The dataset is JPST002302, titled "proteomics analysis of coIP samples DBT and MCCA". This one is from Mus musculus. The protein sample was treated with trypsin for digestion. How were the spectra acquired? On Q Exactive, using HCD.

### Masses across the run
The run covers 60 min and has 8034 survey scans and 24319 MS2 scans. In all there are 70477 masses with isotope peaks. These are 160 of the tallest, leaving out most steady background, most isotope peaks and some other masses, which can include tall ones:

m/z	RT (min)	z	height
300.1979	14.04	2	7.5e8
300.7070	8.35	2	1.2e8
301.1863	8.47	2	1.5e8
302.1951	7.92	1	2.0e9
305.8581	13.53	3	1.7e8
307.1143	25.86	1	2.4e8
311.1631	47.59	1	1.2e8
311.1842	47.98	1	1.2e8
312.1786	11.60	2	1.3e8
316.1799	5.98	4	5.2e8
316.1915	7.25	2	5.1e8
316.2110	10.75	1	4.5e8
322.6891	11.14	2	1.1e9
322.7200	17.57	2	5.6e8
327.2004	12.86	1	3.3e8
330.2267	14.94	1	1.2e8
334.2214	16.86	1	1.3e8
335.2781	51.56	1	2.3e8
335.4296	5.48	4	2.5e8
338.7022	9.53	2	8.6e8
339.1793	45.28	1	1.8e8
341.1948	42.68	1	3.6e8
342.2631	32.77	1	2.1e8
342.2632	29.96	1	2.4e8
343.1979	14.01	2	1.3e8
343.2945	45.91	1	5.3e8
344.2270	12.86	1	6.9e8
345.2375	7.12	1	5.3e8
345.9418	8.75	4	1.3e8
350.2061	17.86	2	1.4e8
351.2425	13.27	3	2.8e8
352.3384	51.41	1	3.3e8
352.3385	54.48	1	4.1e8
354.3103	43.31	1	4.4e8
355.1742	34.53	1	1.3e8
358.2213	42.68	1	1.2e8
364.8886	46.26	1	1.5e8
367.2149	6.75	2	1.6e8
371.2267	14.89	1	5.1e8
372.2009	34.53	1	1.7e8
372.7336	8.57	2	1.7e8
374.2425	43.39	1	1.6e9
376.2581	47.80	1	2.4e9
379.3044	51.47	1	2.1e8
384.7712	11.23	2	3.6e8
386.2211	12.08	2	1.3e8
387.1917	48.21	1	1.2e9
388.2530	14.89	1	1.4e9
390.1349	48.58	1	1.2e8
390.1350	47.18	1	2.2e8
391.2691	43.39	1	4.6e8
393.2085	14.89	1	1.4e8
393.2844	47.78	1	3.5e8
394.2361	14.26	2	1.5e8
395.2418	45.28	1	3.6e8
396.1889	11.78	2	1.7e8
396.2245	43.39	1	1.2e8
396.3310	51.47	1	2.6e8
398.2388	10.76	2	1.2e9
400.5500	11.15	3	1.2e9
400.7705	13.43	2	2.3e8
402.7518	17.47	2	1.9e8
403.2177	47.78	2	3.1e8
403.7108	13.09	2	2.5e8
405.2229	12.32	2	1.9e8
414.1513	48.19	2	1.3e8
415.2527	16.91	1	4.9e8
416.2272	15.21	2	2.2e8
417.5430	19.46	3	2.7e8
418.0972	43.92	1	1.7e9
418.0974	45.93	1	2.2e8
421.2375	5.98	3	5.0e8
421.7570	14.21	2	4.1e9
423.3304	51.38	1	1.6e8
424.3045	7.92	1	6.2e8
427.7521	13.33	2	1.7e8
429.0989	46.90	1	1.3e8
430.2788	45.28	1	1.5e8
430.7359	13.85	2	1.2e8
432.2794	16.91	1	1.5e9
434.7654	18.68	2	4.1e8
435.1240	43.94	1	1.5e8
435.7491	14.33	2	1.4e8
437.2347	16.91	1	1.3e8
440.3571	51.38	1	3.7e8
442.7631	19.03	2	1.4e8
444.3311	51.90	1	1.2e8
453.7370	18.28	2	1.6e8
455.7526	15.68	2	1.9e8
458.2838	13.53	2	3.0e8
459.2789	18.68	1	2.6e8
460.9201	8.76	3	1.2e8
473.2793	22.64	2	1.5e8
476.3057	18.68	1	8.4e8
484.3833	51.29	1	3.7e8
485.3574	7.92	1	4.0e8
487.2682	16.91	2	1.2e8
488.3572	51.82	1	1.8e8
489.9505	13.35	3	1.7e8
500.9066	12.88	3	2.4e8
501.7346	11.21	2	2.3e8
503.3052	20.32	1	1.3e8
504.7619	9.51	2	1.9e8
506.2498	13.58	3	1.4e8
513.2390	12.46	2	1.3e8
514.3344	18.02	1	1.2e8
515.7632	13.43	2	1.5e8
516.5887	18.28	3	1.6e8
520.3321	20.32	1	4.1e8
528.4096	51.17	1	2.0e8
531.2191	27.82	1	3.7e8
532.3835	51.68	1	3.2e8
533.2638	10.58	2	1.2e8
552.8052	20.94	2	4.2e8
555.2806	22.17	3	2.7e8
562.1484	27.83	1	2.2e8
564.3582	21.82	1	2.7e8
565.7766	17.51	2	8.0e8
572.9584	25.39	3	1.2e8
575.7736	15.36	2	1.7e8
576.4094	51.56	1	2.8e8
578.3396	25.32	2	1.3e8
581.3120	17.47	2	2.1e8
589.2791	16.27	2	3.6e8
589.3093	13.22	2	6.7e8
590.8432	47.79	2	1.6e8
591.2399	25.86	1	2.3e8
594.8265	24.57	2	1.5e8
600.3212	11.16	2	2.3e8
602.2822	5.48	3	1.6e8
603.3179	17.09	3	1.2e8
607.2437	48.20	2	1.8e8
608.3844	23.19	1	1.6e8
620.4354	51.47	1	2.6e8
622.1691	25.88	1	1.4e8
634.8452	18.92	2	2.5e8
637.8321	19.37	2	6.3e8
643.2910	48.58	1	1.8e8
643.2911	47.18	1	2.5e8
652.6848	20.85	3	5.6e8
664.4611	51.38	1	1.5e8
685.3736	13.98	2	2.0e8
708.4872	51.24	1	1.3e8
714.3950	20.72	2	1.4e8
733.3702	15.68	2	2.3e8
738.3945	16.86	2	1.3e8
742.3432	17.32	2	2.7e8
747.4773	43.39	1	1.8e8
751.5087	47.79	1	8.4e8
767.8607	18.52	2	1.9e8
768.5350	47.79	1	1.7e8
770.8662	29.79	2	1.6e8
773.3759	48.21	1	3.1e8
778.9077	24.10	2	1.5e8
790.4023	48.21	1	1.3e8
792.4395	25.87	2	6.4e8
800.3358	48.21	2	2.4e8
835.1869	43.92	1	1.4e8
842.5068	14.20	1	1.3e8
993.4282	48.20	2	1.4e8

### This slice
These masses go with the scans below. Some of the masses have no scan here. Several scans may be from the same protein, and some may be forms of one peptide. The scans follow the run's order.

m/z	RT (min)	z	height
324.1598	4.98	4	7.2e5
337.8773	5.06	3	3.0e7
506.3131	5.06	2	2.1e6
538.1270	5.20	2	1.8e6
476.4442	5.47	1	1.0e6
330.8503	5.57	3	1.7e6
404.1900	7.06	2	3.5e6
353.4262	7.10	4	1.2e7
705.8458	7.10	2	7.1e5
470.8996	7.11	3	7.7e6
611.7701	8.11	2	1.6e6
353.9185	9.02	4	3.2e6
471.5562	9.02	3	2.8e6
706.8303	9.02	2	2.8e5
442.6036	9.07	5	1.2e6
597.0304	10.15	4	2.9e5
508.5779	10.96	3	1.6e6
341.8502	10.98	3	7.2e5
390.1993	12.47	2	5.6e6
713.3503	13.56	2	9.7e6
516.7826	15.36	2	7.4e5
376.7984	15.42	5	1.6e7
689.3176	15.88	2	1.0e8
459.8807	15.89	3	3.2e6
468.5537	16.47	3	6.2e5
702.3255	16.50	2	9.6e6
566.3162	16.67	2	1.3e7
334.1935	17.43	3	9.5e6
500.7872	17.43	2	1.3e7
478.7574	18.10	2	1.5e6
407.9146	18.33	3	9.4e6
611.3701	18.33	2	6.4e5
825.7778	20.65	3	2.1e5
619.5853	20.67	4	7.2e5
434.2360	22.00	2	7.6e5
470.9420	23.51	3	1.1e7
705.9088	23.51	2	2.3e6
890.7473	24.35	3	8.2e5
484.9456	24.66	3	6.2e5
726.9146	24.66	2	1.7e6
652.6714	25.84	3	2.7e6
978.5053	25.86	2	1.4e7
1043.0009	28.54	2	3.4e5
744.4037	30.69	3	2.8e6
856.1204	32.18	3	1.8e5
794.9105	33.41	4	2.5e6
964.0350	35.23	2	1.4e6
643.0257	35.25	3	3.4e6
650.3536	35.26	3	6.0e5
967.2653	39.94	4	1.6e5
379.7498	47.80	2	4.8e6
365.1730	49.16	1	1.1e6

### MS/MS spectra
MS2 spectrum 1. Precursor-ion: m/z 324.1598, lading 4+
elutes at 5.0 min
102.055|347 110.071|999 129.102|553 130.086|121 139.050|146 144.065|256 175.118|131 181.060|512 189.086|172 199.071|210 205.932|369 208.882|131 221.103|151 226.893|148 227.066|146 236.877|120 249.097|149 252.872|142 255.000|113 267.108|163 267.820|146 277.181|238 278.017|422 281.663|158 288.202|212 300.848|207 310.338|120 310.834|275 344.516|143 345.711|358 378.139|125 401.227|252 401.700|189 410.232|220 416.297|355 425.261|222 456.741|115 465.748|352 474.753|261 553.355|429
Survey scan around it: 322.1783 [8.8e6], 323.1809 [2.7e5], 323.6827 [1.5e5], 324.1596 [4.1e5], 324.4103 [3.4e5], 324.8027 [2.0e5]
Putative IDs: unidentified

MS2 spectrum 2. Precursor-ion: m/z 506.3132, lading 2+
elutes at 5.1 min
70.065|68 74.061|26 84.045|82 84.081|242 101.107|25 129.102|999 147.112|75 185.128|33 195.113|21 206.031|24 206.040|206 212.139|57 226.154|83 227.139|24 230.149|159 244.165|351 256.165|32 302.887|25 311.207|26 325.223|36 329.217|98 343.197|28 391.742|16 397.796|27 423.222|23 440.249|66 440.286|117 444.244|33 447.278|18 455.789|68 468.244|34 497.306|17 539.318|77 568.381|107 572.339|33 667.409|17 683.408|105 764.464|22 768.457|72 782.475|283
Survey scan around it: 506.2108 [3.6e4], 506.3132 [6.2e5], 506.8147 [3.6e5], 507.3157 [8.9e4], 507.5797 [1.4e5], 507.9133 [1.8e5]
Putative IDs:
- KTPK(ac)TAVPK - confident, 98%
Protein: Nascent polypeptide-associated complex subunit alpha, muscle-specific form (Naca, P70670)
Explained peaks:
y1+ 147.11
y2+ 244.17
y7+ 782.48
y7++ 391.74
b2+ 230.15
b4+ 497.31
b7+ 768.46
y1-H2O+ 129.10
y2-H2O+ 226.15
y2-NH3+ 227.14
y3-H2O+ 325.22
y6-H2O+ 667.41
y7-H2O+ 764.46
b2-H2O+ 212.14
a1+ 101.11
internal K(ac)TA 343.20
internal PK(ac)TA 440.25
internal PK(ac)TAV 539.32
imm P 70.07
imm T 74.06
imm K-NH3 84.08

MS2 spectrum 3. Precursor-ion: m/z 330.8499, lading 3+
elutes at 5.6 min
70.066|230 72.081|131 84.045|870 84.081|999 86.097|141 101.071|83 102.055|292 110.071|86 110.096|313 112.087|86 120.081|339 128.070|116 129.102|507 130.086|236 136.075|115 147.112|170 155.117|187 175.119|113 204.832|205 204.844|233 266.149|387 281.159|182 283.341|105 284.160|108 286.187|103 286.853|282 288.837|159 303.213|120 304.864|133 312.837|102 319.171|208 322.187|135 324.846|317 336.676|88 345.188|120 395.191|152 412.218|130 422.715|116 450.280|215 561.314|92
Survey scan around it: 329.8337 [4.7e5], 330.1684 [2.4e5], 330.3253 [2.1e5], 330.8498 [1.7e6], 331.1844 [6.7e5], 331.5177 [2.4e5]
Putative IDs:
- (+26)-EKEQFRK - leaning, 65%
Protein: Heterogeneous nuclear ribonucleoproteins A2/B1 (Hnrnpa2b1, O88569), if the peptide is right
Explained peaks:
y1+ 147.11
y2+ 303.21
y3+ 450.28
b2+ 284.16
b6++ 422.72
y1-H2O+ 129.10
y1-NH3+ 130.09
y2-NH3+ 286.19
y4-NH3+ 561.31
y4-NH3++ 281.16
y5-H2O++ 345.19
b2-H2O+ 266.15
b3-H2O+ 395.19
a1+ 128.07
precursor-H2O+++ 324.85
imm E-H2O 84.05
imm K-NH3 84.08
imm Q 101.07
imm E 102.06
imm R-NH3 112.09
imm F 120.08

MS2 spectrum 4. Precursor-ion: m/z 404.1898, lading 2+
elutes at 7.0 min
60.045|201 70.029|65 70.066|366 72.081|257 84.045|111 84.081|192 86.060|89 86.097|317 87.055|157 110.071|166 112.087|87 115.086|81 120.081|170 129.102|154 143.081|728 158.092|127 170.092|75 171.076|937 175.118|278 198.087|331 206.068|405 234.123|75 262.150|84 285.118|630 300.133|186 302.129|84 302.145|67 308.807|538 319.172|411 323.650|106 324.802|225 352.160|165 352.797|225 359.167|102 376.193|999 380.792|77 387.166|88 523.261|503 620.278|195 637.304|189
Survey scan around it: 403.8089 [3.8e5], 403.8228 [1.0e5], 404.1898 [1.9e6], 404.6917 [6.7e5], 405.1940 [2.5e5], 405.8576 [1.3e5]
Putative IDs:
- (+26)-SGNFGGSR - fairly confident, 90%
Protein: Heterogeneous nuclear ribonucleoproteins A2/B1 (Hnrnpa2b1, O88569)
Explained peaks:
y1+ 175.12
y2+ 262.15
y3+ 319.17
y4+ 376.19
y5+ 523.26
y6+ 637.30
b2+ 171.08
b3+ 285.12
y1-NH3+ 158.09
y3-NH3+ 302.15
y4-NH3+ 359.17
y6-NH3+ 620.28
a1+ 86.06
a2+ 143.08
imm S 60.05
imm N 87.06
imm R-NH3 112.09
imm F 120.08

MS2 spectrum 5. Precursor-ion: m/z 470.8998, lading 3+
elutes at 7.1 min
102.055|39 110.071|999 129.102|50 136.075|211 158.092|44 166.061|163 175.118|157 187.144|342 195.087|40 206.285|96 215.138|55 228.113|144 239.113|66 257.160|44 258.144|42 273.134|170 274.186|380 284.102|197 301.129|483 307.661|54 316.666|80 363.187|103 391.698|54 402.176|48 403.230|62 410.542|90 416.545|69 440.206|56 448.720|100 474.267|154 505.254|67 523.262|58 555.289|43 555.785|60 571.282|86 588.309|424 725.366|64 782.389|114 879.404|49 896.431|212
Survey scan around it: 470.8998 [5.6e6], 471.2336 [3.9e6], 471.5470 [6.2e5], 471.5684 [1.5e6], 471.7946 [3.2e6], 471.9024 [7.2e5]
Putative IDs:
- YHTINGHNAEVR - confident, 99%
Protein: Heterogeneous nuclear ribonucleoproteins A2/B1 (Hnrnpa2b1, O88569)
Explained peaks:
y1+ 175.12
y2+ 274.19
y3+ 403.23
y4+ 474.27
y5+ 588.31
y6+ 725.37
y6++ 363.19
y7+ 782.39
y7++ 391.70
y8+ 896.43
y8++ 448.72
y10++ 555.79
y11+++ 416.55
b2+ 301.13
b3+ 402.18
y1-NH3+ 158.09
y2-NH3+ 257.16
y5-NH3+ 571.28
y8-NH3+ 879.40
y8-NH3++ 440.21
a2+ 273.13
internal TI-CO 187.14
internal GH 195.09
internal TI 215.14
internal HT 239.11
imm E 102.06
imm H 110.07
imm Y 136.08

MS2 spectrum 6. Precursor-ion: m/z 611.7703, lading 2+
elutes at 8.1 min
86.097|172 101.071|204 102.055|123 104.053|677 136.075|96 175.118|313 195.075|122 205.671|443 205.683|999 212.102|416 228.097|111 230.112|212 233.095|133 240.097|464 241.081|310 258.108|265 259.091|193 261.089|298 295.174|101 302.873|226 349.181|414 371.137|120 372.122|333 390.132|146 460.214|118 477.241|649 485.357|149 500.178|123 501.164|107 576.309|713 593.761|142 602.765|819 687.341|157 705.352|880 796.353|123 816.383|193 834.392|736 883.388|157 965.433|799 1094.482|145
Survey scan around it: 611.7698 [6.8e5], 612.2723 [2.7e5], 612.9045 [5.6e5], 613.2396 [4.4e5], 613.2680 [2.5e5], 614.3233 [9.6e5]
Putative IDs:
- QEMQ(deam)EVQSSR - confident, 99%
Protein: Heterogeneous nuclear ribonucleoproteins A2/B1 (Hnrnpa2b1, O88569)
Explained peaks:
y1+ 175.12
y3+ 349.18
y4+ 477.24
y5+ 576.31
y6+ 705.35
y7+ 834.39
y8+ 965.43
y9+ 1094.48
b2+ 258.11
y4-NH3+ 460.21
y6-H2O+ 687.34
y7-H2O+ 816.38
b2-H2O+ 240.10
b2-NH3+ 241.08
b3-H2O+ 371.14
b3-NH3+ 372.12
b4-H2O+ 500.18
b4-NH3+ 501.16
a1+ 101.07
a2+ 230.11
precursor-H2O++ 602.77
internal EM-CO 233.10
internal Q(deam)E 259.09
internal EM 261.09
internal EMQ(deam) 390.13
imm E 102.06
imm M 104.05

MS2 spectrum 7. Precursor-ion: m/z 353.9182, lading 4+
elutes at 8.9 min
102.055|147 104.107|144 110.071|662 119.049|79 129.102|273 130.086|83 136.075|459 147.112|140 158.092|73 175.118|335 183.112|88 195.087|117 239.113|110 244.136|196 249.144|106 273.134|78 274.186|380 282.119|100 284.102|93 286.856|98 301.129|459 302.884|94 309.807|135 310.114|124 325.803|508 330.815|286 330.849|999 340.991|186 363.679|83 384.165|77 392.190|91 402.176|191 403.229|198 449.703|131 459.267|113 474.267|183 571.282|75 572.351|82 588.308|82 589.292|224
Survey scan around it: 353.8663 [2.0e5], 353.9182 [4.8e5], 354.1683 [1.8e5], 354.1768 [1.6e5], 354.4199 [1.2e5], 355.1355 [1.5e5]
Relative to scan 5, the neutral mass is about 1.97 Da heavier. The peaks in common include that scan's b2+, b3+, y1+, y2+, y3+ and y4+. Shifted by that mass, divided by the ion's charge: that scan's y8++ to 449.70.
Putative IDs:
- YHTIN(deam)GHN(deam)AEVR - confident, 99%
Protein: Heterogeneous nuclear ribonucleoproteins A2/B1 (Hnrnpa2b1, O88569)
Explained peaks:
y1+ 175.12
y2+ 274.19
y3+ 403.23
y4+ 474.27
y5+ 589.29
y6++ 363.68
y7++ 392.19
y8++ 449.70
b2+ 301.13
b3+ 402.18
y1-NH3+ 158.09
y5-H2O+ 571.28
b3-H2O+ 384.17
a2+ 273.13
internal GH 195.09
internal HT 239.11
internal N(deam)GH 310.11
imm E 102.06
imm H 110.07
imm Y 136.08

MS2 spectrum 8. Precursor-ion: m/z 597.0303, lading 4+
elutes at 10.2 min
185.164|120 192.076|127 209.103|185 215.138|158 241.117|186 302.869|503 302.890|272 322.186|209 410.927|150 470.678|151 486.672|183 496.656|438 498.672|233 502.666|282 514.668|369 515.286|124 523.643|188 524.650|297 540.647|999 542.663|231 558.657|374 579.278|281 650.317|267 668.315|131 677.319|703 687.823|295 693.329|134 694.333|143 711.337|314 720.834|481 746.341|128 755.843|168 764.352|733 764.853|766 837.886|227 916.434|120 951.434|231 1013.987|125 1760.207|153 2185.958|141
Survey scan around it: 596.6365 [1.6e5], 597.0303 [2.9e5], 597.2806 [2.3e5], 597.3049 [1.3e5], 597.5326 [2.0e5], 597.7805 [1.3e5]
Putative IDs:
- AHLSSSQFSSGSQSSRDVTSSSR - fairly confident, 90%
Protein: Keratin, type I cytoskeletal 14 (KRT14, P02533, Homo sapiens) (or a close relative), a common contaminant
Explained peaks:
y13++ 677.32
y14++ 720.83
y15++ 764.35
y16++ 837.89
b2+ 209.10
b3+ 322.19
b7+ 711.34
y13-H2O++ 668.32
y15-NH3++ 755.84
b7-H2O+ 693.33
y15++ iso1 764.85

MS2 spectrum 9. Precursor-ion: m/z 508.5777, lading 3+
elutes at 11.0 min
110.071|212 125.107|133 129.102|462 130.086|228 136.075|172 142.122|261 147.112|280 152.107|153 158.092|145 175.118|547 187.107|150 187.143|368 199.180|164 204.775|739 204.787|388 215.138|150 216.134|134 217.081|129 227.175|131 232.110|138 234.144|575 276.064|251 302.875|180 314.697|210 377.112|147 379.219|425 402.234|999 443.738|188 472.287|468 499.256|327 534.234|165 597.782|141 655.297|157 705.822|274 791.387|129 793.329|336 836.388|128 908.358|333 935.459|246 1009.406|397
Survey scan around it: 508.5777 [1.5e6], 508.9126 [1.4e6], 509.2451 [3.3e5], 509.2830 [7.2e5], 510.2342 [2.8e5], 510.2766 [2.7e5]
Putative IDs:
- LTDC(cam)VVM(diox)RDPASK - fairly confident, 85%
Protein: Heterogeneous nuclear ribonucleoproteins A2/B1 (Hnrnpa2b1, O88569)
Explained peaks:
y1+ 147.11
y2+ 234.14
y4+ 402.23
y7+ 836.39
y8+ 935.46
y10++ 597.78
y11++ 655.30
y12++ 705.82
b2+ 215.14
y1-H2O+ 129.10
y1-NH3+ 130.09
y2-H2O+ 216.13
a2+ 187.14
internal TDC(cam) 377.11
internal VM(diox)RD 534.23

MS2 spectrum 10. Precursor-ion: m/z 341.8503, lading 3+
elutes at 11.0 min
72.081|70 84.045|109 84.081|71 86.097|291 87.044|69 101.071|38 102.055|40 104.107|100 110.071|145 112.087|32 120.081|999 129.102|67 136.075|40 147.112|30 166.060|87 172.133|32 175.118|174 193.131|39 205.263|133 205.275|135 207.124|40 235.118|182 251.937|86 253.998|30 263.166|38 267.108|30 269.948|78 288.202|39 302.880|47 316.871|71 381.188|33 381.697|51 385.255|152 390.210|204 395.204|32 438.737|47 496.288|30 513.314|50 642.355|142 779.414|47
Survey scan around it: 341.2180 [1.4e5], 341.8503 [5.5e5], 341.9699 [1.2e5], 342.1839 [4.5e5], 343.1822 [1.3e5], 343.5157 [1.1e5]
Putative IDs:
- FPHEQPLR - confident, 99%
Protein: Large ribosomal subunit protein mL38 (Mrpl38, Q8K2M0)
Explained peaks:
y1+ 175.12
y2+ 288.20
y3+ 385.26
y3++ 193.13
y4+ 513.31
y5+ 642.36
y6+ 779.41
y6++ 390.21
y7++ 438.74
y4-NH3+ 496.29
y6-NH3++ 381.70
internal PH-CO 207.12
internal PH 235.12
internal HE 267.11
imm E-H2O 84.05
imm L/I 86.10
imm Q 101.07
imm E 102.06
imm H 110.07
imm R-NH3 112.09
imm F 120.08

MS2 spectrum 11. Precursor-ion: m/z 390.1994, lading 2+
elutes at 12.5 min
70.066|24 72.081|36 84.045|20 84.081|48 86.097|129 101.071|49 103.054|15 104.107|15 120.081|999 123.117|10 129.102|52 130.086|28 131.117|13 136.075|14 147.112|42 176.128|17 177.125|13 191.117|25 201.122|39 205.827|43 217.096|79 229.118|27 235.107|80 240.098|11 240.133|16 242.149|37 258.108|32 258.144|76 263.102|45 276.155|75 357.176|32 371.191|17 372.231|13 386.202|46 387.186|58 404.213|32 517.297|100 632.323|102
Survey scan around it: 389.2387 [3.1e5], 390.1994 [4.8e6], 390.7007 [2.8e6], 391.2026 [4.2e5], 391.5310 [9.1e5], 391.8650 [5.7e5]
Putative IDs:
- FDLAEGK - fairly confident, 85%
- FDLAGEK - doubtful, 10%
Protein: Myomesin 2 (Myom2, Q14BI5)
Explained peaks for the leading candidate:
y1+ 147.11
y4+ 404.21
y5+ 517.30
y6+ 632.32
b2+ 263.10
y1-H2O+ 129.10
y1-NH3+ 130.09
y4-H2O+ 386.20
y4-NH3+ 387.19
a2+ 235.11
internal DL-CO 201.12
internal DL 229.12
internal AEG-H2O 240.10
internal AEG 258.11
internal LAEG 371.19
imm E-H2O 84.05
imm K-NH3 84.08
imm L/I 86.10
imm F 120.08

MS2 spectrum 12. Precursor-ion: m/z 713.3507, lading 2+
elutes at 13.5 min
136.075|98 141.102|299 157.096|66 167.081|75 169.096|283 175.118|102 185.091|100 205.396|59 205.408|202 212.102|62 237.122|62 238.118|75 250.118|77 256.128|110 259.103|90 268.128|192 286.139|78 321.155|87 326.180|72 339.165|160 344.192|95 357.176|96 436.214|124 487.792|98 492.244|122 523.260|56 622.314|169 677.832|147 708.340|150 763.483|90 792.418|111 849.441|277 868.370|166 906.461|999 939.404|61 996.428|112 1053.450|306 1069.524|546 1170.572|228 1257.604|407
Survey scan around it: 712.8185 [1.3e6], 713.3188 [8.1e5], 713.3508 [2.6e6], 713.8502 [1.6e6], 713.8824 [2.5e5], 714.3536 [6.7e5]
Putative IDs:
- APSTYGGGLSVSSSR - confident, 99%
Protein: Keratin, type I cytoskeletal 14 (KRT14, P02533, Homo sapiens) (or a close relative), a common contaminant
Explained peaks:
y1+ 175.12
y4+ 436.21
y6+ 622.31
y8+ 792.42
y9+ 849.44
y10+ 906.46
y11+ 1069.52
y12+ 1170.57
y13+ 1257.60
y14++ 677.83
b2+ 169.10
b3+ 256.13
b4+ 357.18
b3-H2O+ 238.12
b4-H2O+ 339.17
a2+ 141.10
internal PS-CO 157.10
internal PS-H2O 167.08
internal PS 185.09
internal PST-H2O 268.13
internal PST 286.14
imm Y 136.08

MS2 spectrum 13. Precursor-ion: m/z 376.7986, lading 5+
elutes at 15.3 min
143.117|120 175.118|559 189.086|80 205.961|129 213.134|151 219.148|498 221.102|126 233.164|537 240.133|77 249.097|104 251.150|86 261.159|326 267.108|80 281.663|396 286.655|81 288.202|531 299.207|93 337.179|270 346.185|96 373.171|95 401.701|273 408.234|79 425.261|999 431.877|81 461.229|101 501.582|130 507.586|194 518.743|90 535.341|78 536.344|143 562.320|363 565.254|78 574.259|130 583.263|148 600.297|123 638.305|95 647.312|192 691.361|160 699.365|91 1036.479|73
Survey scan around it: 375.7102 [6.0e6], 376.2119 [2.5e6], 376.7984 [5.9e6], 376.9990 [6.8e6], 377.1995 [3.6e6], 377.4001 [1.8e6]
Putative IDs:
- IFVGGIKEDTEEHHLR - tentative, 50%
- LFVGGIKEDTEEHHLR - tentative, 50%
Protein: Heterogeneous nuclear ribonucleoproteins A2/B1 (Hnrnpa2b1, O88569) (or a close relative)
Explained peaks for the leading candidate:
y1+ 175.12
y2+ 288.20
y3+ 425.26
y3++ 213.13
y4+ 562.32
y4++ 281.66
y5+ 691.36
y5++ 346.19
y7++ 461.23
y8+ 1036.48
y8++ 518.74
y9++ 583.26
y10++ 647.31
y10+++ 431.88
y13+++ 507.59
b2+ 261.16
y3-NH3+ 408.23
y5-H2O++ 337.18
y6-H2O++ 401.70
y9-H2O++ 574.26
y10-H2O++ 638.31
a2+ 233.16
internal EH-H2O 249.10
internal HL 251.15
internal EH 267.11
internal GIK 299.21
internal KED 373.17

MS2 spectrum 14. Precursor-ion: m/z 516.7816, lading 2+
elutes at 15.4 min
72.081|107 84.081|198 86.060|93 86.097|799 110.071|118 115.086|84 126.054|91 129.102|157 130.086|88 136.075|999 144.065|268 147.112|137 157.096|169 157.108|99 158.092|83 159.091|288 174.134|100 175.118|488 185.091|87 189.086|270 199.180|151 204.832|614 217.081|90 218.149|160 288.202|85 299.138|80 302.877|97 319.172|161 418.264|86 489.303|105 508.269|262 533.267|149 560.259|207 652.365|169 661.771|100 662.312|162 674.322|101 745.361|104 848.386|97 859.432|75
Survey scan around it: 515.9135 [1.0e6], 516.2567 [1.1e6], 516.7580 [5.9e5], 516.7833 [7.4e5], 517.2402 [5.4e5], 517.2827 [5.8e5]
Putative IDs:
- RW(diox)EVAALR - doubtful, 35%
Protein: Cytochrome b-c1 complex subunit 2, mitochondrial (Uqcrc2, Q9DB77), if the peptide is right
Explained peaks:
y1+ 175.12
y2+ 288.20
b5+ 674.32
b6+ 745.36
y1-H2O+ 157.11
y1-NH3+ 158.09
y7-NH3+ 859.43
precursor-NH3++ 508.27
imm V 72.08
imm L/I 86.10
imm W 159.09

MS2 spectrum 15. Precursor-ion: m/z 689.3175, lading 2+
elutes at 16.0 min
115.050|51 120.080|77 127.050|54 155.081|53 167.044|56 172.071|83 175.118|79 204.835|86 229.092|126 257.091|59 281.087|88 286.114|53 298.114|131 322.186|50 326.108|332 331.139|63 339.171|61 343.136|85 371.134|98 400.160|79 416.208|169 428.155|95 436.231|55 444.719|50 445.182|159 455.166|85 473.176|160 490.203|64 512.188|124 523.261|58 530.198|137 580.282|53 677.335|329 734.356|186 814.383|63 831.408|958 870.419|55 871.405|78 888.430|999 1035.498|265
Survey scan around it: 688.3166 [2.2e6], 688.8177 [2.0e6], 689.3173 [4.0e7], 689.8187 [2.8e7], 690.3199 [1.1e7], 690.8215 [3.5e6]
Putative IDs:
- GGGGNFGPGPGSNFR - confident, 99%
Protein: Heterogeneous nuclear ribonucleoproteins A2/B1 (Hnrnpa2b1, O88569)
Explained peaks:
y1+ 175.12
y2+ 322.19
y3+ 436.23
y4+ 523.26
y5+ 580.28
y6+ 677.34
y7+ 734.36
y8+ 831.41
y8++ 416.21
y9+ 888.43
y9++ 444.72
y10+ 1035.50
b2+ 115.05
b3+ 172.07
b4+ 229.09
b5+ 343.14
b6+ 490.20
y8-NH3+ 814.38
y9-H2O+ 870.42
y9-NH3+ 871.41
b5-NH3+ 326.11
b6-NH3+ 473.18
b7-NH3+ 530.20
internal GP 155.08
internal GGGN 286.11
imm F 120.08

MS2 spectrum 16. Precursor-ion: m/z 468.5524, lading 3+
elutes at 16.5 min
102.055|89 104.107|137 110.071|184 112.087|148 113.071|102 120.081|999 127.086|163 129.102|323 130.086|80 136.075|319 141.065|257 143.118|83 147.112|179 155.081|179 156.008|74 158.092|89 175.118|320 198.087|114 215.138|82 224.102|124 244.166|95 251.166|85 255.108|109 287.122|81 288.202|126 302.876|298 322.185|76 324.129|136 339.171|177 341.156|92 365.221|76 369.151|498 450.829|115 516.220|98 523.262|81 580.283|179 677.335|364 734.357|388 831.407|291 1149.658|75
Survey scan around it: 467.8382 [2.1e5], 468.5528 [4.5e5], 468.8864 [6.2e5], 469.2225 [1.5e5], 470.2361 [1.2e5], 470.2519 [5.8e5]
Against scan 15, the neutral mass is about 26.01 Da heavier. The peaks in common include scan 15's y1+, y2+, y4+, y5+, y6+, y7+ and y8+. Shifted by that mass: that scan's b2+ to 141.07, b3+ to 198.09, b4+ to 255.11, b5+ to 369.15, b6+ to 516.22.
Putative IDs:
- (+26)-GGGGNFGPGPGSNFR - fairly confident, 90%
Protein: Heterogeneous nuclear ribonucleoproteins A2/B1 (Hnrnpa2b1, O88569)
Explained peaks:
y1+ 175.12
y2+ 322.19
y4+ 523.26
y5+ 580.28
y6+ 677.34
y6++ 339.17
y7+ 734.36
y8+ 831.41
b2+ 141.07
b3+ 198.09
b4+ 255.11
b5+ 369.15
b6+ 516.22
y1-NH3+ 158.09
a2+ 113.07
a5+ 341.16
internal GP-CO 127.09
internal GP 155.08
imm R-NH3 112.09
imm F 120.08

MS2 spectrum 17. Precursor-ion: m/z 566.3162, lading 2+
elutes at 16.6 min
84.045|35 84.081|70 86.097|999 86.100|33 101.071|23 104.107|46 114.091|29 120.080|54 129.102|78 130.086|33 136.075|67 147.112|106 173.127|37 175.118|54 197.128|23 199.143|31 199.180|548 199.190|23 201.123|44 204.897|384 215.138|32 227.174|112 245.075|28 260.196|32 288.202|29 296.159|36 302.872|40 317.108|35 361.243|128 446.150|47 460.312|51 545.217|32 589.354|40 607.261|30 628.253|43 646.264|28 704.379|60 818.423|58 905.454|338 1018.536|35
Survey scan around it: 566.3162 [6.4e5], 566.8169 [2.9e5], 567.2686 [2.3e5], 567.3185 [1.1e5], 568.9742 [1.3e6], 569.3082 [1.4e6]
Putative IDs:
- LLSNDEVTIK - confident, 99%
Protein: TFG protein (Tfg, Q9Z1A1)
Explained peaks:
y1+ 147.11
y2+ 260.20
y3+ 361.24
y4+ 460.31
y5+ 589.35
y6+ 704.38
y7+ 818.42
y8+ 905.45
y9+ 1018.54
b2+ 227.17
y1-H2O+ 129.10
y1-NH3+ 130.09
a2+ 199.18
internal LS-CO 173.13
internal TI-H2O 197.13
internal LS 201.12
internal TI 215.14
internal DE 245.08
internal SND 317.11
internal SNDE 446.15
imm E-H2O 84.05
imm K-NH3 84.08
imm L/I 86.10

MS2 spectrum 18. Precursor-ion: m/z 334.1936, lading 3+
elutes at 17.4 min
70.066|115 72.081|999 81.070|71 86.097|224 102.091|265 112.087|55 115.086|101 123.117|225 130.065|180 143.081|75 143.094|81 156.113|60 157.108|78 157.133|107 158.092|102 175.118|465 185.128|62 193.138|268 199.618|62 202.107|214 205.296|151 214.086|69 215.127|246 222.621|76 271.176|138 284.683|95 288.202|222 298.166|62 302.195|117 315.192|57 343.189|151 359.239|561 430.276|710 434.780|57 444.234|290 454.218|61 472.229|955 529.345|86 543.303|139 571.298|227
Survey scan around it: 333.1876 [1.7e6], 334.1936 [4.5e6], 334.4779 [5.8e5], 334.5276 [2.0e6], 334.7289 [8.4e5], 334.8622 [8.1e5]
Putative IDs:
- RWEVAALR - confident, 99%
Protein: Cytochrome b-c1 complex subunit 2, mitochondrial (Uqcrc2, Q9DB77)
Explained peaks:
y1+ 175.12
y2+ 288.20
y3+ 359.24
y4+ 430.28
y5+ 529.35
b2+ 343.19
b3+ 472.23
b4+ 571.30
y1-H2O+ 157.11
y1-NH3+ 158.09
y2-NH3+ 271.18
b3-H2O+ 454.22
a2+ 315.19
a3+ 444.23
a4+ 543.30
internal AA-CO 115.09
internal AA 143.08
internal AL-CO 157.13
internal AL 185.13
imm V 72.08
imm L/I 86.10
imm R-NH3 112.09

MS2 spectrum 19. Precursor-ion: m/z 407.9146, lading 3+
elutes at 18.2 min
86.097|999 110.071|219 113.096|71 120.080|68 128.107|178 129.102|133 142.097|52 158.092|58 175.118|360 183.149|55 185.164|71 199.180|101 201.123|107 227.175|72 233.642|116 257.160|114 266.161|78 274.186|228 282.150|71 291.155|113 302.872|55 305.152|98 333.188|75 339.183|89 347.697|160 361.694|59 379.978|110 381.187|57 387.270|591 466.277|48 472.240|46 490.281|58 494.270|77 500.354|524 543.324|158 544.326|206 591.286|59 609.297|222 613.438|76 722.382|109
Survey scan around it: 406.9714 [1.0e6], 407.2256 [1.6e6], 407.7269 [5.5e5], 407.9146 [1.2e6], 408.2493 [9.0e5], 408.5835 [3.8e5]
Putative IDs:
- HKDIDILIVR - confident, 99%
Protein: Isocitrate dehydrogenase [NAD] subunit gamma 1, mitochondrial (Idh3g, P70404)
Explained peaks:
y1+ 175.12
y2+ 274.19
y3+ 387.27
y4+ 500.35
y5+ 613.44
b2+ 266.16
b3+ 381.19
b4+ 494.27
b5+ 609.30
b5++ 305.15
b6+ 722.38
b6++ 361.69
y1-NH3+ 158.09
y2-NH3+ 257.16
b5-H2O+ 591.29
a4+ 466.28
internal IL-CO 199.18
internal IL 227.18
internal KDID 472.24
imm L/I 86.10
imm H 110.07

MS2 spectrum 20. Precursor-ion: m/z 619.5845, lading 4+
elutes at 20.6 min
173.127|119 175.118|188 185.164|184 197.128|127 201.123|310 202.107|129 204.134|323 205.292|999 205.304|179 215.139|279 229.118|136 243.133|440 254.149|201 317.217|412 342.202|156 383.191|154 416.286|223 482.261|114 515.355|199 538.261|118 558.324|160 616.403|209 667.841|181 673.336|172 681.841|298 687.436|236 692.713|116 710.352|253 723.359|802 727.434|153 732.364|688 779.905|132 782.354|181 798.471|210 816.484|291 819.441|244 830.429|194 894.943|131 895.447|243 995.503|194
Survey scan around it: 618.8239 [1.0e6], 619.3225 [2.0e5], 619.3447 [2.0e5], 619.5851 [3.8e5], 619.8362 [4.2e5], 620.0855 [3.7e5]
Putative IDs:
- ATVEHQENRPSLTPVEATVVLGK - fairly confident, 90%
Protein: [Pyruvate dehydrogenase (acetyl-transferring)] kinase isozyme 4, mitochondrial (Pdk4, O70571)
Explained peaks:
y2+ 204.13
y3+ 317.22
y4+ 416.29
y5+ 515.36
y6+ 616.40
y7+ 687.44
y8+ 816.48
b5+ 538.26
b12++ 681.84
b13++ 732.36
b15++ 830.43
b16++ 894.94
y8-H2O+ 798.47
b3-H2O+ 254.15
b4-H2O+ 383.19
b13-H2O++ 723.36
internal TV-CO 173.13
internal PV 197.13
internal TV 201.12
internal LT 215.14
internal VE 229.12
b16++ iso1 895.45

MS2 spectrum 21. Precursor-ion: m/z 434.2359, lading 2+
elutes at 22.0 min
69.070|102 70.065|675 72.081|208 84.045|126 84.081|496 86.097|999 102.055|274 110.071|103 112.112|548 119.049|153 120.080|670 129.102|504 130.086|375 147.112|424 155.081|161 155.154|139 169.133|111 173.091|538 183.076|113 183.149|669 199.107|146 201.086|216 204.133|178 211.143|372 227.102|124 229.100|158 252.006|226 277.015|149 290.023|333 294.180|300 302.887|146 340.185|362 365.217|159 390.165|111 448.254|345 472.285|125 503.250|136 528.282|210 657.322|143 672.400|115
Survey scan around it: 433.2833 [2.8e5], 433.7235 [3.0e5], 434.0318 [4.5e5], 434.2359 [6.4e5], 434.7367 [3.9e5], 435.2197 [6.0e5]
Putative IDs:
- (+26)-IAEYAFK - fairly confident, 90%
Protein: Isocitrate dehydrogenase [NAD] subunit gamma 1, mitochondrial (Idh3g, P70404)
Explained peaks:
y1+ 147.11
y2+ 294.18
y3+ 365.22
y4+ 528.28
y5+ 657.32
b2+ 211.14
b3+ 340.19
b4+ 503.25
y1-H2O+ 129.10
y1-NH3+ 130.09
a1+ 112.11
a2+ 183.15
internal AE-CO 173.09
internal AE-H2O 183.08
internal AE 201.09
imm E-H2O 84.05
imm K-NH3 84.08
imm L/I 86.10
imm E 102.06
imm F 120.08

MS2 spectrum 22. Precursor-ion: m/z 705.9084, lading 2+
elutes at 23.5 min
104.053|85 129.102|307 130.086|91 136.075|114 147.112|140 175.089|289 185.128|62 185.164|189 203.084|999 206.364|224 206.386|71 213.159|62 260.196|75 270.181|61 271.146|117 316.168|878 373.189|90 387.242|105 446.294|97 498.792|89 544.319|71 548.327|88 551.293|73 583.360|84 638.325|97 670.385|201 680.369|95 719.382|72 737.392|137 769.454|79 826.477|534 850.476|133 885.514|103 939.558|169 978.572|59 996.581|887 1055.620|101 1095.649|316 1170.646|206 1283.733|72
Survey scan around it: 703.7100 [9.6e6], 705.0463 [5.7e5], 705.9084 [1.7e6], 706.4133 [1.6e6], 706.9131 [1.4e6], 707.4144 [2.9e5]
Putative IDs:
- MALVGLGVSHSVLK - confident, 99%
Protein: Cytochrome b-c1 complex subunit 2, mitochondrial (Uqcrc2, Q9DB77)
Explained peaks:
y1+ 147.11
y2+ 260.20
y4+ 446.29
y5+ 583.36
y6+ 670.39
y7+ 769.45
y8+ 826.48
y9+ 939.56
y10+ 996.58
y10++ 498.79
y11+ 1095.65
y11++ 548.33
b2+ 203.08
b3+ 316.17
y1-H2O+ 129.10
y1-NH3+ 130.09
y10-H2O+ 978.57
a2+ 175.09
internal AL 185.13
internal LV-CO 185.16
internal LV 213.16
internal LVG 270.18
imm M 104.05

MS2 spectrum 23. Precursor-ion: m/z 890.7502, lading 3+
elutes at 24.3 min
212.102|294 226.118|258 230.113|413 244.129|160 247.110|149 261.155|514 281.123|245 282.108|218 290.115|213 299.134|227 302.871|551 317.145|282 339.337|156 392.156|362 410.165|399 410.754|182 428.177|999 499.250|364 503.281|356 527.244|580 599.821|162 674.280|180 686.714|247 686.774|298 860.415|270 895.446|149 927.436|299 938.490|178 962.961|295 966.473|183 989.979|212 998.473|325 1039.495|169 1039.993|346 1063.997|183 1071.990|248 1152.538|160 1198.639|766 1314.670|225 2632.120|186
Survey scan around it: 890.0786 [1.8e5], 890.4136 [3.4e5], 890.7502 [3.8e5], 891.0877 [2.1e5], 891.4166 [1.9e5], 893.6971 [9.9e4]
Putative IDs: unknown

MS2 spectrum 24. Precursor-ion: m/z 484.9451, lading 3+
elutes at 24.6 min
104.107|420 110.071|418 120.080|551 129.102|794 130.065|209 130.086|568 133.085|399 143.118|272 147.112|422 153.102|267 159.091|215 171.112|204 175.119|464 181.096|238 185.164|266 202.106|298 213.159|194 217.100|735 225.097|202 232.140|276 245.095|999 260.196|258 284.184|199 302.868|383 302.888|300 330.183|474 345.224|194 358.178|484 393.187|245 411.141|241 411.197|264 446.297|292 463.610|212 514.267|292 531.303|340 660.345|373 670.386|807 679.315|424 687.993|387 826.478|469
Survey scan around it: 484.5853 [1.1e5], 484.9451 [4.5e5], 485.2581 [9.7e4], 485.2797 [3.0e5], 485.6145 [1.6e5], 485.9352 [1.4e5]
Against scan 22, the neutral mass is about 42.01 Da heavier. Shared peaks include scan 22's y1+, y2+, y4+, y6+ and y8+. Moved by the same mass: scan 22's b2+ to 245.10, b3+ to 358.18.
Putative IDs:
- (ac)-MALVGLGVSHSVLK - fairly confident, 90%
Protein: Cytochrome b-c1 complex subunit 2, mitochondrial (Uqcrc2, Q9DB77)
Explained peaks:
y1+ 147.11
y2+ 260.20
y4+ 446.30
y6+ 670.39
y8+ 826.48
b2+ 245.10
b3+ 358.18
b5+ 514.27
y1-H2O+ 129.10
y1-NH3+ 130.09
a2+ 217.10
a3+ 330.18
internal GL-CO 143.12
internal GL 171.11
internal LV-CO 185.16
internal LV 213.16
internal SH 225.10
internal VSHS 411.20
imm H 110.07

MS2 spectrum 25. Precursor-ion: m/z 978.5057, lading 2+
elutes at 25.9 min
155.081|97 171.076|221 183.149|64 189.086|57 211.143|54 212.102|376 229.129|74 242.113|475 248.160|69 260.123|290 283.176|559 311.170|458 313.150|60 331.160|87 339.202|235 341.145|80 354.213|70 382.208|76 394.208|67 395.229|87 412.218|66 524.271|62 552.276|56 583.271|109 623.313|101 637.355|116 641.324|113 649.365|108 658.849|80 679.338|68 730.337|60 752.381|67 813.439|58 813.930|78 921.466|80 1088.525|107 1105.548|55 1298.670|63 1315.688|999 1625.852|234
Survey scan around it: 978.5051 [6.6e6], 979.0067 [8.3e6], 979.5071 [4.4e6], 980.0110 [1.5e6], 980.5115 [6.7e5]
Putative IDs:
- TSAAPGGVPLQPQDLEFTK - confident, 99%
Protein: Cytochrome b-c1 complex subunit 2, mitochondrial (Uqcrc2, Q9DB77)
Explained peaks:
y2+ 248.16
y3+ 395.23
y4+ 524.27
y5+ 637.36
y6+ 752.38
y9+ 1105.55
y11+ 1315.69
y15+ 1625.85
b2+ 189.09
b3+ 260.12
b4+ 331.16
b8+ 641.32
y9-NH3+ 1088.53
y11-NH3+ 1298.67
b2-H2O+ 171.08
b3-H2O+ 242.11
b4-H2O+ 313.15
b8-H2O+ 623.31
internal PG 155.08
internal PL-CO 183.15
internal PL 211.14
internal PGG 212.10
internal PGGV 311.17
internal PLQ 339.20
internal PQD 341.15
internal PQDLE 583.27
internal PLQPQD 679.34
internal PQDLEF 730.34

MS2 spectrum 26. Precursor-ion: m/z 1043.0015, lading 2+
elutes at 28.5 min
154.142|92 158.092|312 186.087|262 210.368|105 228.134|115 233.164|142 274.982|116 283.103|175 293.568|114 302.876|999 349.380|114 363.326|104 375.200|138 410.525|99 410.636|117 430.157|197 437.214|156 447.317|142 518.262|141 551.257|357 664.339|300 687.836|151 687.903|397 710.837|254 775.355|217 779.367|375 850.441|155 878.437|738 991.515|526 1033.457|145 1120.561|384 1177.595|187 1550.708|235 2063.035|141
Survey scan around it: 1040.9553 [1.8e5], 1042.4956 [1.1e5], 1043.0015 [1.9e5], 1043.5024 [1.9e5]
Putative IDs:
- LGEHNIDVLEGGEQFIDAE - fairly confident, 90%
Protein: RIKEN cDNA 1810009J06 gene (1810009J06Rik, Q9CPN7)
Explained peaks:
b4+ 437.21
b5+ 551.26
b6+ 664.34
b7+ 779.37
b8+ 878.44
b9+ 991.52
b10+ 1120.56
a8+ 850.44
internal EQFI 518.26

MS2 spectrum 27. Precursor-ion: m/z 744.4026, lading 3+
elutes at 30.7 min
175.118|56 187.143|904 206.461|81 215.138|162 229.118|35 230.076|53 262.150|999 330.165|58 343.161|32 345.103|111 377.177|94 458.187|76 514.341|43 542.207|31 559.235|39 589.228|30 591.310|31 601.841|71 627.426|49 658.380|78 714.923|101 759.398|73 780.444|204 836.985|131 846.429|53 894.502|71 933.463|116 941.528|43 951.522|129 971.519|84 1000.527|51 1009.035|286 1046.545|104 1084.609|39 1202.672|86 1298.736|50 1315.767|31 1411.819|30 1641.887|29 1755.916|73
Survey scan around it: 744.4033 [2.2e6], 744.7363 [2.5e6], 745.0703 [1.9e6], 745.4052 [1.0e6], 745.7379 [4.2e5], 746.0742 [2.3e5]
Putative IDs:
- TLN(deam)NDIMLIKLSSP(ox)VTLN(deam)AR - fairly confident, 90%
Protein: trypsin (Prss1, Q9Z1R9)
Explained peaks:
y1+ 175.12
y11+ 1202.67
y11++ 601.84
y12+ 1315.77
y12++ 658.38
y13++ 714.92
y14++ 780.44
y15++ 836.99
y16++ 894.50
y17++ 951.52
y18++ 1009.04
b2+ 215.14
b3+ 330.17
b5+ 559.24
y12-NH3+ 1298.74
y13-NH3+ 1411.82
y18-NH3++ 1000.53
b5-NH3+ 542.21
a2+ 187.14
internal LN(deam) 229.12
internal N(deam)N 230.08
internal LN(deam)N 343.16
internal N(deam)ND 345.10
internal LN(deam)ND 458.19

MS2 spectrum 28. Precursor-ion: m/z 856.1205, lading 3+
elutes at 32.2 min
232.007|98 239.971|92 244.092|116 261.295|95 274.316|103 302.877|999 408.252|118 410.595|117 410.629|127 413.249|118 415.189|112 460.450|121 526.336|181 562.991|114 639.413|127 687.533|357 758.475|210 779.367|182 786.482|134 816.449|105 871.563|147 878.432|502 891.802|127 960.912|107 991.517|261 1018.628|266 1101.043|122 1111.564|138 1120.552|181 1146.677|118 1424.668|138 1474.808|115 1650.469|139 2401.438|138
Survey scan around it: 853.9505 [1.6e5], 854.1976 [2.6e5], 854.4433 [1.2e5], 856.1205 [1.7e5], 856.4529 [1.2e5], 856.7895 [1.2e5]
Putative IDs:
- LGEHNIN(deam)VLEGNEQFIDAAKIIK - tentative, 45%
- LGEHN(deam)INVLEGNEQFIDAAKIIK - tentative, 40%
Protein: trypsin (Prss1, Q9Z1R9)
Explained peaks for the leading candidate:
y7+ 758.48
y8+ 871.56
y9+ 1018.63
y10+ 1146.68
b7+ 779.37
b8+ 878.43
b9+ 991.52
b10+ 1120.55

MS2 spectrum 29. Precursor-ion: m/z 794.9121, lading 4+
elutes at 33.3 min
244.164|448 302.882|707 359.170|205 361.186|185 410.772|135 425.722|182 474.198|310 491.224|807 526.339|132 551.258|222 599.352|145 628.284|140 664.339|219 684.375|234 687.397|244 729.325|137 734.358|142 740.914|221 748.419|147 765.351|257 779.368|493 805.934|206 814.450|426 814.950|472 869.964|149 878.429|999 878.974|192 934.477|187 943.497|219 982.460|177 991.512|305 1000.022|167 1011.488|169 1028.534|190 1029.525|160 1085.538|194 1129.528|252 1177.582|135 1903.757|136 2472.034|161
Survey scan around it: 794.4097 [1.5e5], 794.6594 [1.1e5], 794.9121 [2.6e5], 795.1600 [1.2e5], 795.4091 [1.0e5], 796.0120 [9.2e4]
Putative IDs:
- LGEHNIN(deam)VLEGNEQFIDAAN(deam)IVKHPKFK - tentative, 55%
- LGEHNIN(deam)VLEGNEQ(deam)FIDAANIVKHPKFK - doubtful, 30%
Protein: a variant or close relative of trypsin (Try10, Q792Z1)
Explained peaks for the leading candidate:
y14++ 814.95
y15++ 878.97
y16++ 943.50
b5+ 551.26
b6+ 664.34
b7+ 779.37
b8+ 878.43
b9+ 991.51
b11+ 1177.58
y14-H2O++ 805.93
y15-H2O++ 869.96

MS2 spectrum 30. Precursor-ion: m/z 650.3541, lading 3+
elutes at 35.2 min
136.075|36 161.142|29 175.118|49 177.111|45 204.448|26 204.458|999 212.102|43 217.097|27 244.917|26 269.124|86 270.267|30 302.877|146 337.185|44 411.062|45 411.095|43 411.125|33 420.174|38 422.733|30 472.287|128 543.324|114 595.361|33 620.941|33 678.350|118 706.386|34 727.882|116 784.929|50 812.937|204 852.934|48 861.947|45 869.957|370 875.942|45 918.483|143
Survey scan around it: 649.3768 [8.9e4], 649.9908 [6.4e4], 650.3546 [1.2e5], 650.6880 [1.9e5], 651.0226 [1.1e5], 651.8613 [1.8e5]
Putative IDs:
- LPNGLVIASLENYAPLSR with a sodium ion in place of a proton (+21.982 Da); the site is not settled - fairly confident, 90%
Protein: Cytochrome b-c1 complex subunit 2, mitochondrial (Uqcrc2, Q9DB77)
Explained peaks:
y1+ 175.12
y4+ 472.29
y5+ 543.32
y6+ 706.39
y12++ 678.35
y13++ 727.88
y15++ 812.94
y16++ 869.96
y17++ 918.48
internal PN 212.10
internal PNG 269.12
imm Y 136.08

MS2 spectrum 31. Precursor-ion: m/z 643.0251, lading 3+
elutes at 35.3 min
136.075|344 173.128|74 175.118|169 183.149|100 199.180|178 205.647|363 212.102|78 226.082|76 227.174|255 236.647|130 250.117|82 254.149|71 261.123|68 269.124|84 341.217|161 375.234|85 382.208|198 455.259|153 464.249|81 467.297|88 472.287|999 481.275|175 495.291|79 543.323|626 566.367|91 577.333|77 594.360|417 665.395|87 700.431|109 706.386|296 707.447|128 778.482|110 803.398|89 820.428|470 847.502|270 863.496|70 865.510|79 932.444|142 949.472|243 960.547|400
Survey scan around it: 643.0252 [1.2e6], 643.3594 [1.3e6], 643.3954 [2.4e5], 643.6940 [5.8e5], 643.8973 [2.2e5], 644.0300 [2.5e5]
Against scan 30, this peptide measures about 21.99 Da lighter. The peaks in common include that scan's y1+, y4+, y5+ and y6+.
Putative IDs:
- LPNGLVIASLENYAPLSR - confident, 99%
Protein: Cytochrome b-c1 complex subunit 2, mitochondrial (Uqcrc2, Q9DB77)
Explained peaks:
y1+ 175.12
y3+ 375.23
y4+ 472.29
y4++ 236.65
y5+ 543.32
y6+ 706.39
y7+ 820.43
y8+ 949.47
b4+ 382.21
b5+ 495.29
b6+ 594.36
b7+ 707.45
b8+ 778.48
b9+ 865.51
y4-NH3+ 455.26
y7-NH3+ 803.40
y8-NH3+ 932.44
b6-NH3+ 577.33
b9-H2O+ 847.50
a2+ 183.15
a5+ 467.30
a6+ 566.37
internal PN 212.10
internal PNG 269.12
internal PNGLV 481.28
imm Y 136.08

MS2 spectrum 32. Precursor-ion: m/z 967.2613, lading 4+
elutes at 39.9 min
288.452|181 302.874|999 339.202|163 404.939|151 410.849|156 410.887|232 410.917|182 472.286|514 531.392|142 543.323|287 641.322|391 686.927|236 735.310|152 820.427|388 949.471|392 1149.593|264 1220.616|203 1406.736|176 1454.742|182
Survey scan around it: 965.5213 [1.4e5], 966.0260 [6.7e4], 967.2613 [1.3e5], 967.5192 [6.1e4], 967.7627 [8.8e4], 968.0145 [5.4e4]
Putative IDs:
- TSAAPGGVPLQPQ(deam)DLEFTKLPN(deam)GLVIASLENYAPLSR - doubtful, 15%
- TSAAPGGVPLQ(deam)PQDLEFTKLPN(deam)GLVIASLENYAPLSR - doubtful, 15%
- TSAAPGGVPLQPQ(deam)DLEFTKLPNGLVIASLENYAPLSR as its M+1 isotope - doubtful, 15%
- TSAAPGGVPLQ(deam)PQDLEFTKLPNGLVIASLENYAPLSR as its M+1 isotope - doubtful, 10%
Protein: Cytochrome b-c1 complex subunit 2, mitochondrial (Uqcrc2, Q9DB77), if the peptide is right
Explained peaks for the leading candidate:
y4+ 472.29
y5+ 543.32
y7+ 820.43
y8+ 949.47
y10+ 1149.59
y11+ 1220.62
b8+ 641.32
internal PLQ 339.20

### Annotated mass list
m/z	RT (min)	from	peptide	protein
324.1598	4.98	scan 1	unknown	-
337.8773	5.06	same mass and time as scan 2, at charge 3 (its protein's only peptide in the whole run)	KTPK(ac)TAVPK	Naca (rests on one peptide)
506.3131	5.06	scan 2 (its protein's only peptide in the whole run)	KTPK(ac)TAVPK	Naca (rests on one peptide)
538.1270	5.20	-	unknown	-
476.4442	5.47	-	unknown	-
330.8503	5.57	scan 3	(+26)-EKEQFRK (uncertain)	Hnrnpa2b1, if the peptide is right
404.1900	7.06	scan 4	(+26)-SGNFGGSR	Hnrnpa2b1
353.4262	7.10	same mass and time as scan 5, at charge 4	YHTINGHNAEVR	Hnrnpa2b1
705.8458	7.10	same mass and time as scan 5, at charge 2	YHTINGHNAEVR	Hnrnpa2b1
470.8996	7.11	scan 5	YHTINGHNAEVR	Hnrnpa2b1
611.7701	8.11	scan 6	QEMQ(deam)EVQSSR	Hnrnpa2b1
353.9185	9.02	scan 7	YHTIN(deam)GHN(deam)AEVR	Hnrnpa2b1
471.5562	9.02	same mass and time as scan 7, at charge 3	YHTIN(deam)GHN(deam)AEVR	Hnrnpa2b1
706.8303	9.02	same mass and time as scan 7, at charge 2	YHTIN(deam)GHN(deam)AEVR	Hnrnpa2b1
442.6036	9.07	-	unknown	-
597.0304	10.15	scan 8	AHLSSSQFSSGSQSSRDVTSSSR	KRT14 of Homo sapiens (or a close relative), a contaminant
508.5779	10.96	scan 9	LTDC(cam)VVM(diox)RDPASK	Hnrnpa2b1
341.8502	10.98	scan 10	FPHEQPLR	Mrpl38
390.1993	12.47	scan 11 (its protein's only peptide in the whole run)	FDLAEGK	Myom2 (rests on one peptide)
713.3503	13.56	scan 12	APSTYGGGLSVSSSR	KRT14 of Homo sapiens (or a close relative), a contaminant
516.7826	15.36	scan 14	RW(diox)EVAALR (only a guess)	Uqcrc2, if the peptide is right
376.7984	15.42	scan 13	IFVGGIKEDTEEHHLR (I or L uncertain)	Hnrnpa2b1 (or a close relative)
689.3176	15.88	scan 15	GGGGNFGPGPGSNFR	Hnrnpa2b1
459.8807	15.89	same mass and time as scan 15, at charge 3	GGGGNFGPGPGSNFR	Hnrnpa2b1
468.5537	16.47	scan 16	(+26)-GGGGNFGPGPGSNFR	Hnrnpa2b1
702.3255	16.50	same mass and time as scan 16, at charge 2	(+26)-GGGGNFGPGPGSNFR	Hnrnpa2b1
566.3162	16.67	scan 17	LLSNDEVTIK	Tfg
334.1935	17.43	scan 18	RWEVAALR	Uqcrc2
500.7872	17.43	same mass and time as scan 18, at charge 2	RWEVAALR	Uqcrc2
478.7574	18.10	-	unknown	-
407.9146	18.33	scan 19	HKDIDILIVR	Idh3g
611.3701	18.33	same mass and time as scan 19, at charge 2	HKDIDILIVR	Idh3g
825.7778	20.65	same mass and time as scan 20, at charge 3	ATVEHQENRPSLTPVEATVVLGK	Pdk4
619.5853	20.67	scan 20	ATVEHQENRPSLTPVEATVVLGK	Pdk4
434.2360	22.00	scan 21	(+26)-IAEYAFK	Idh3g
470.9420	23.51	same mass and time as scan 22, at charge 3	MALVGLGVSHSVLK	Uqcrc2
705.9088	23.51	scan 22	MALVGLGVSHSVLK	Uqcrc2
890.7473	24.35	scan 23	unknown	-
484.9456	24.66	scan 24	(ac)-MALVGLGVSHSVLK	Uqcrc2
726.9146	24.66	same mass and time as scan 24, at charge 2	(ac)-MALVGLGVSHSVLK	Uqcrc2
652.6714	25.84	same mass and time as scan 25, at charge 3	TSAAPGGVPLQPQDLEFTK	Uqcrc2
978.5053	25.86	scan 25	TSAAPGGVPLQPQDLEFTK	Uqcrc2
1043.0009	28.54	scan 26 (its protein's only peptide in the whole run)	LGEHNIDVLEGGEQFIDAE	RIKEN cDNA 1810009J06 gene (Q9CPN7) (rests on one peptide)
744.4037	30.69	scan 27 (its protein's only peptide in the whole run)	TLN(deam)NDIMLIKLSSP(ox)VTLN(deam)AR	Prss1 (rests on one peptide)
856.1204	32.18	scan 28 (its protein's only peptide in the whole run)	LGEHNIN(deam)VLEGNEQFIDAAKIIK (site uncertain)	Prss1 (rests on one peptide)
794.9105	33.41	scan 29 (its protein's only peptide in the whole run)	LGEHNIN(deam)VLEGNEQFIDAAN(deam)IVKHPKFK (site uncertain)	a variant or close relative of Try10 (rests on one peptide)
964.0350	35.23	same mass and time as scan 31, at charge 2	LPNGLVIASLENYAPLSR	Uqcrc2
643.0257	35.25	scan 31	LPNGLVIASLENYAPLSR	Uqcrc2
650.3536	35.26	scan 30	LPNGLVIASLENYAPLSR with a sodium ion in place of a proton (+21.982 Da); the site is not settled	Uqcrc2
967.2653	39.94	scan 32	TSAAPGGVPLQPQ(deam)DLEFTKLPN(deam)GLVIASLENYAPLSR (only a guess)	Uqcrc2, if the peptide is right
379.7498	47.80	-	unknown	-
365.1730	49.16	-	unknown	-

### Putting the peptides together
- Scans 4, 5, 6, 7, 9, 13, 15 and 16: 6 peptides of Heterogeneous nuclear ribonucleoproteins A2/B1 (Hnrnpa2b1, O88569). These scans cover residues 47-59, 114-129, 174-185, 191-200, 214-228 and 318-325 of its 353 residues. 1 of the peptides could also come from a close relative. Scan 3 may belong here too.
- Scans 8 and 12: 2 peptides of Keratin, type I cytoskeletal 14 (KRT14, P02533, Homo sapiens), a common contaminant. These scans cover residues 42-56 and 424-446 of its 472 residues.
- Scans 18, 22, 24, 25, 30 and 31: 4 peptides of Cytochrome b-c1 complex subunit 2, mitochondrial (Uqcrc2, Q9DB77). These scans cover residues 24-60, 148-155 and 218-231 of its 453 residues. Scans 14 and 32 may belong here too.
- Scans 19 and 21: 2 peptides of Isocitrate dehydrogenase [NAD] subunit gamma 1, mitochondrial (Idh3g, P70404). These scans cover residues 158-167 and 200-206 of its 393 residues.
- Scans 27 and 28: 2 peptides of trypsin (Prss1, Q9Z1R9). These scans cover residues 73-95 and 103-122 of its 246 residues.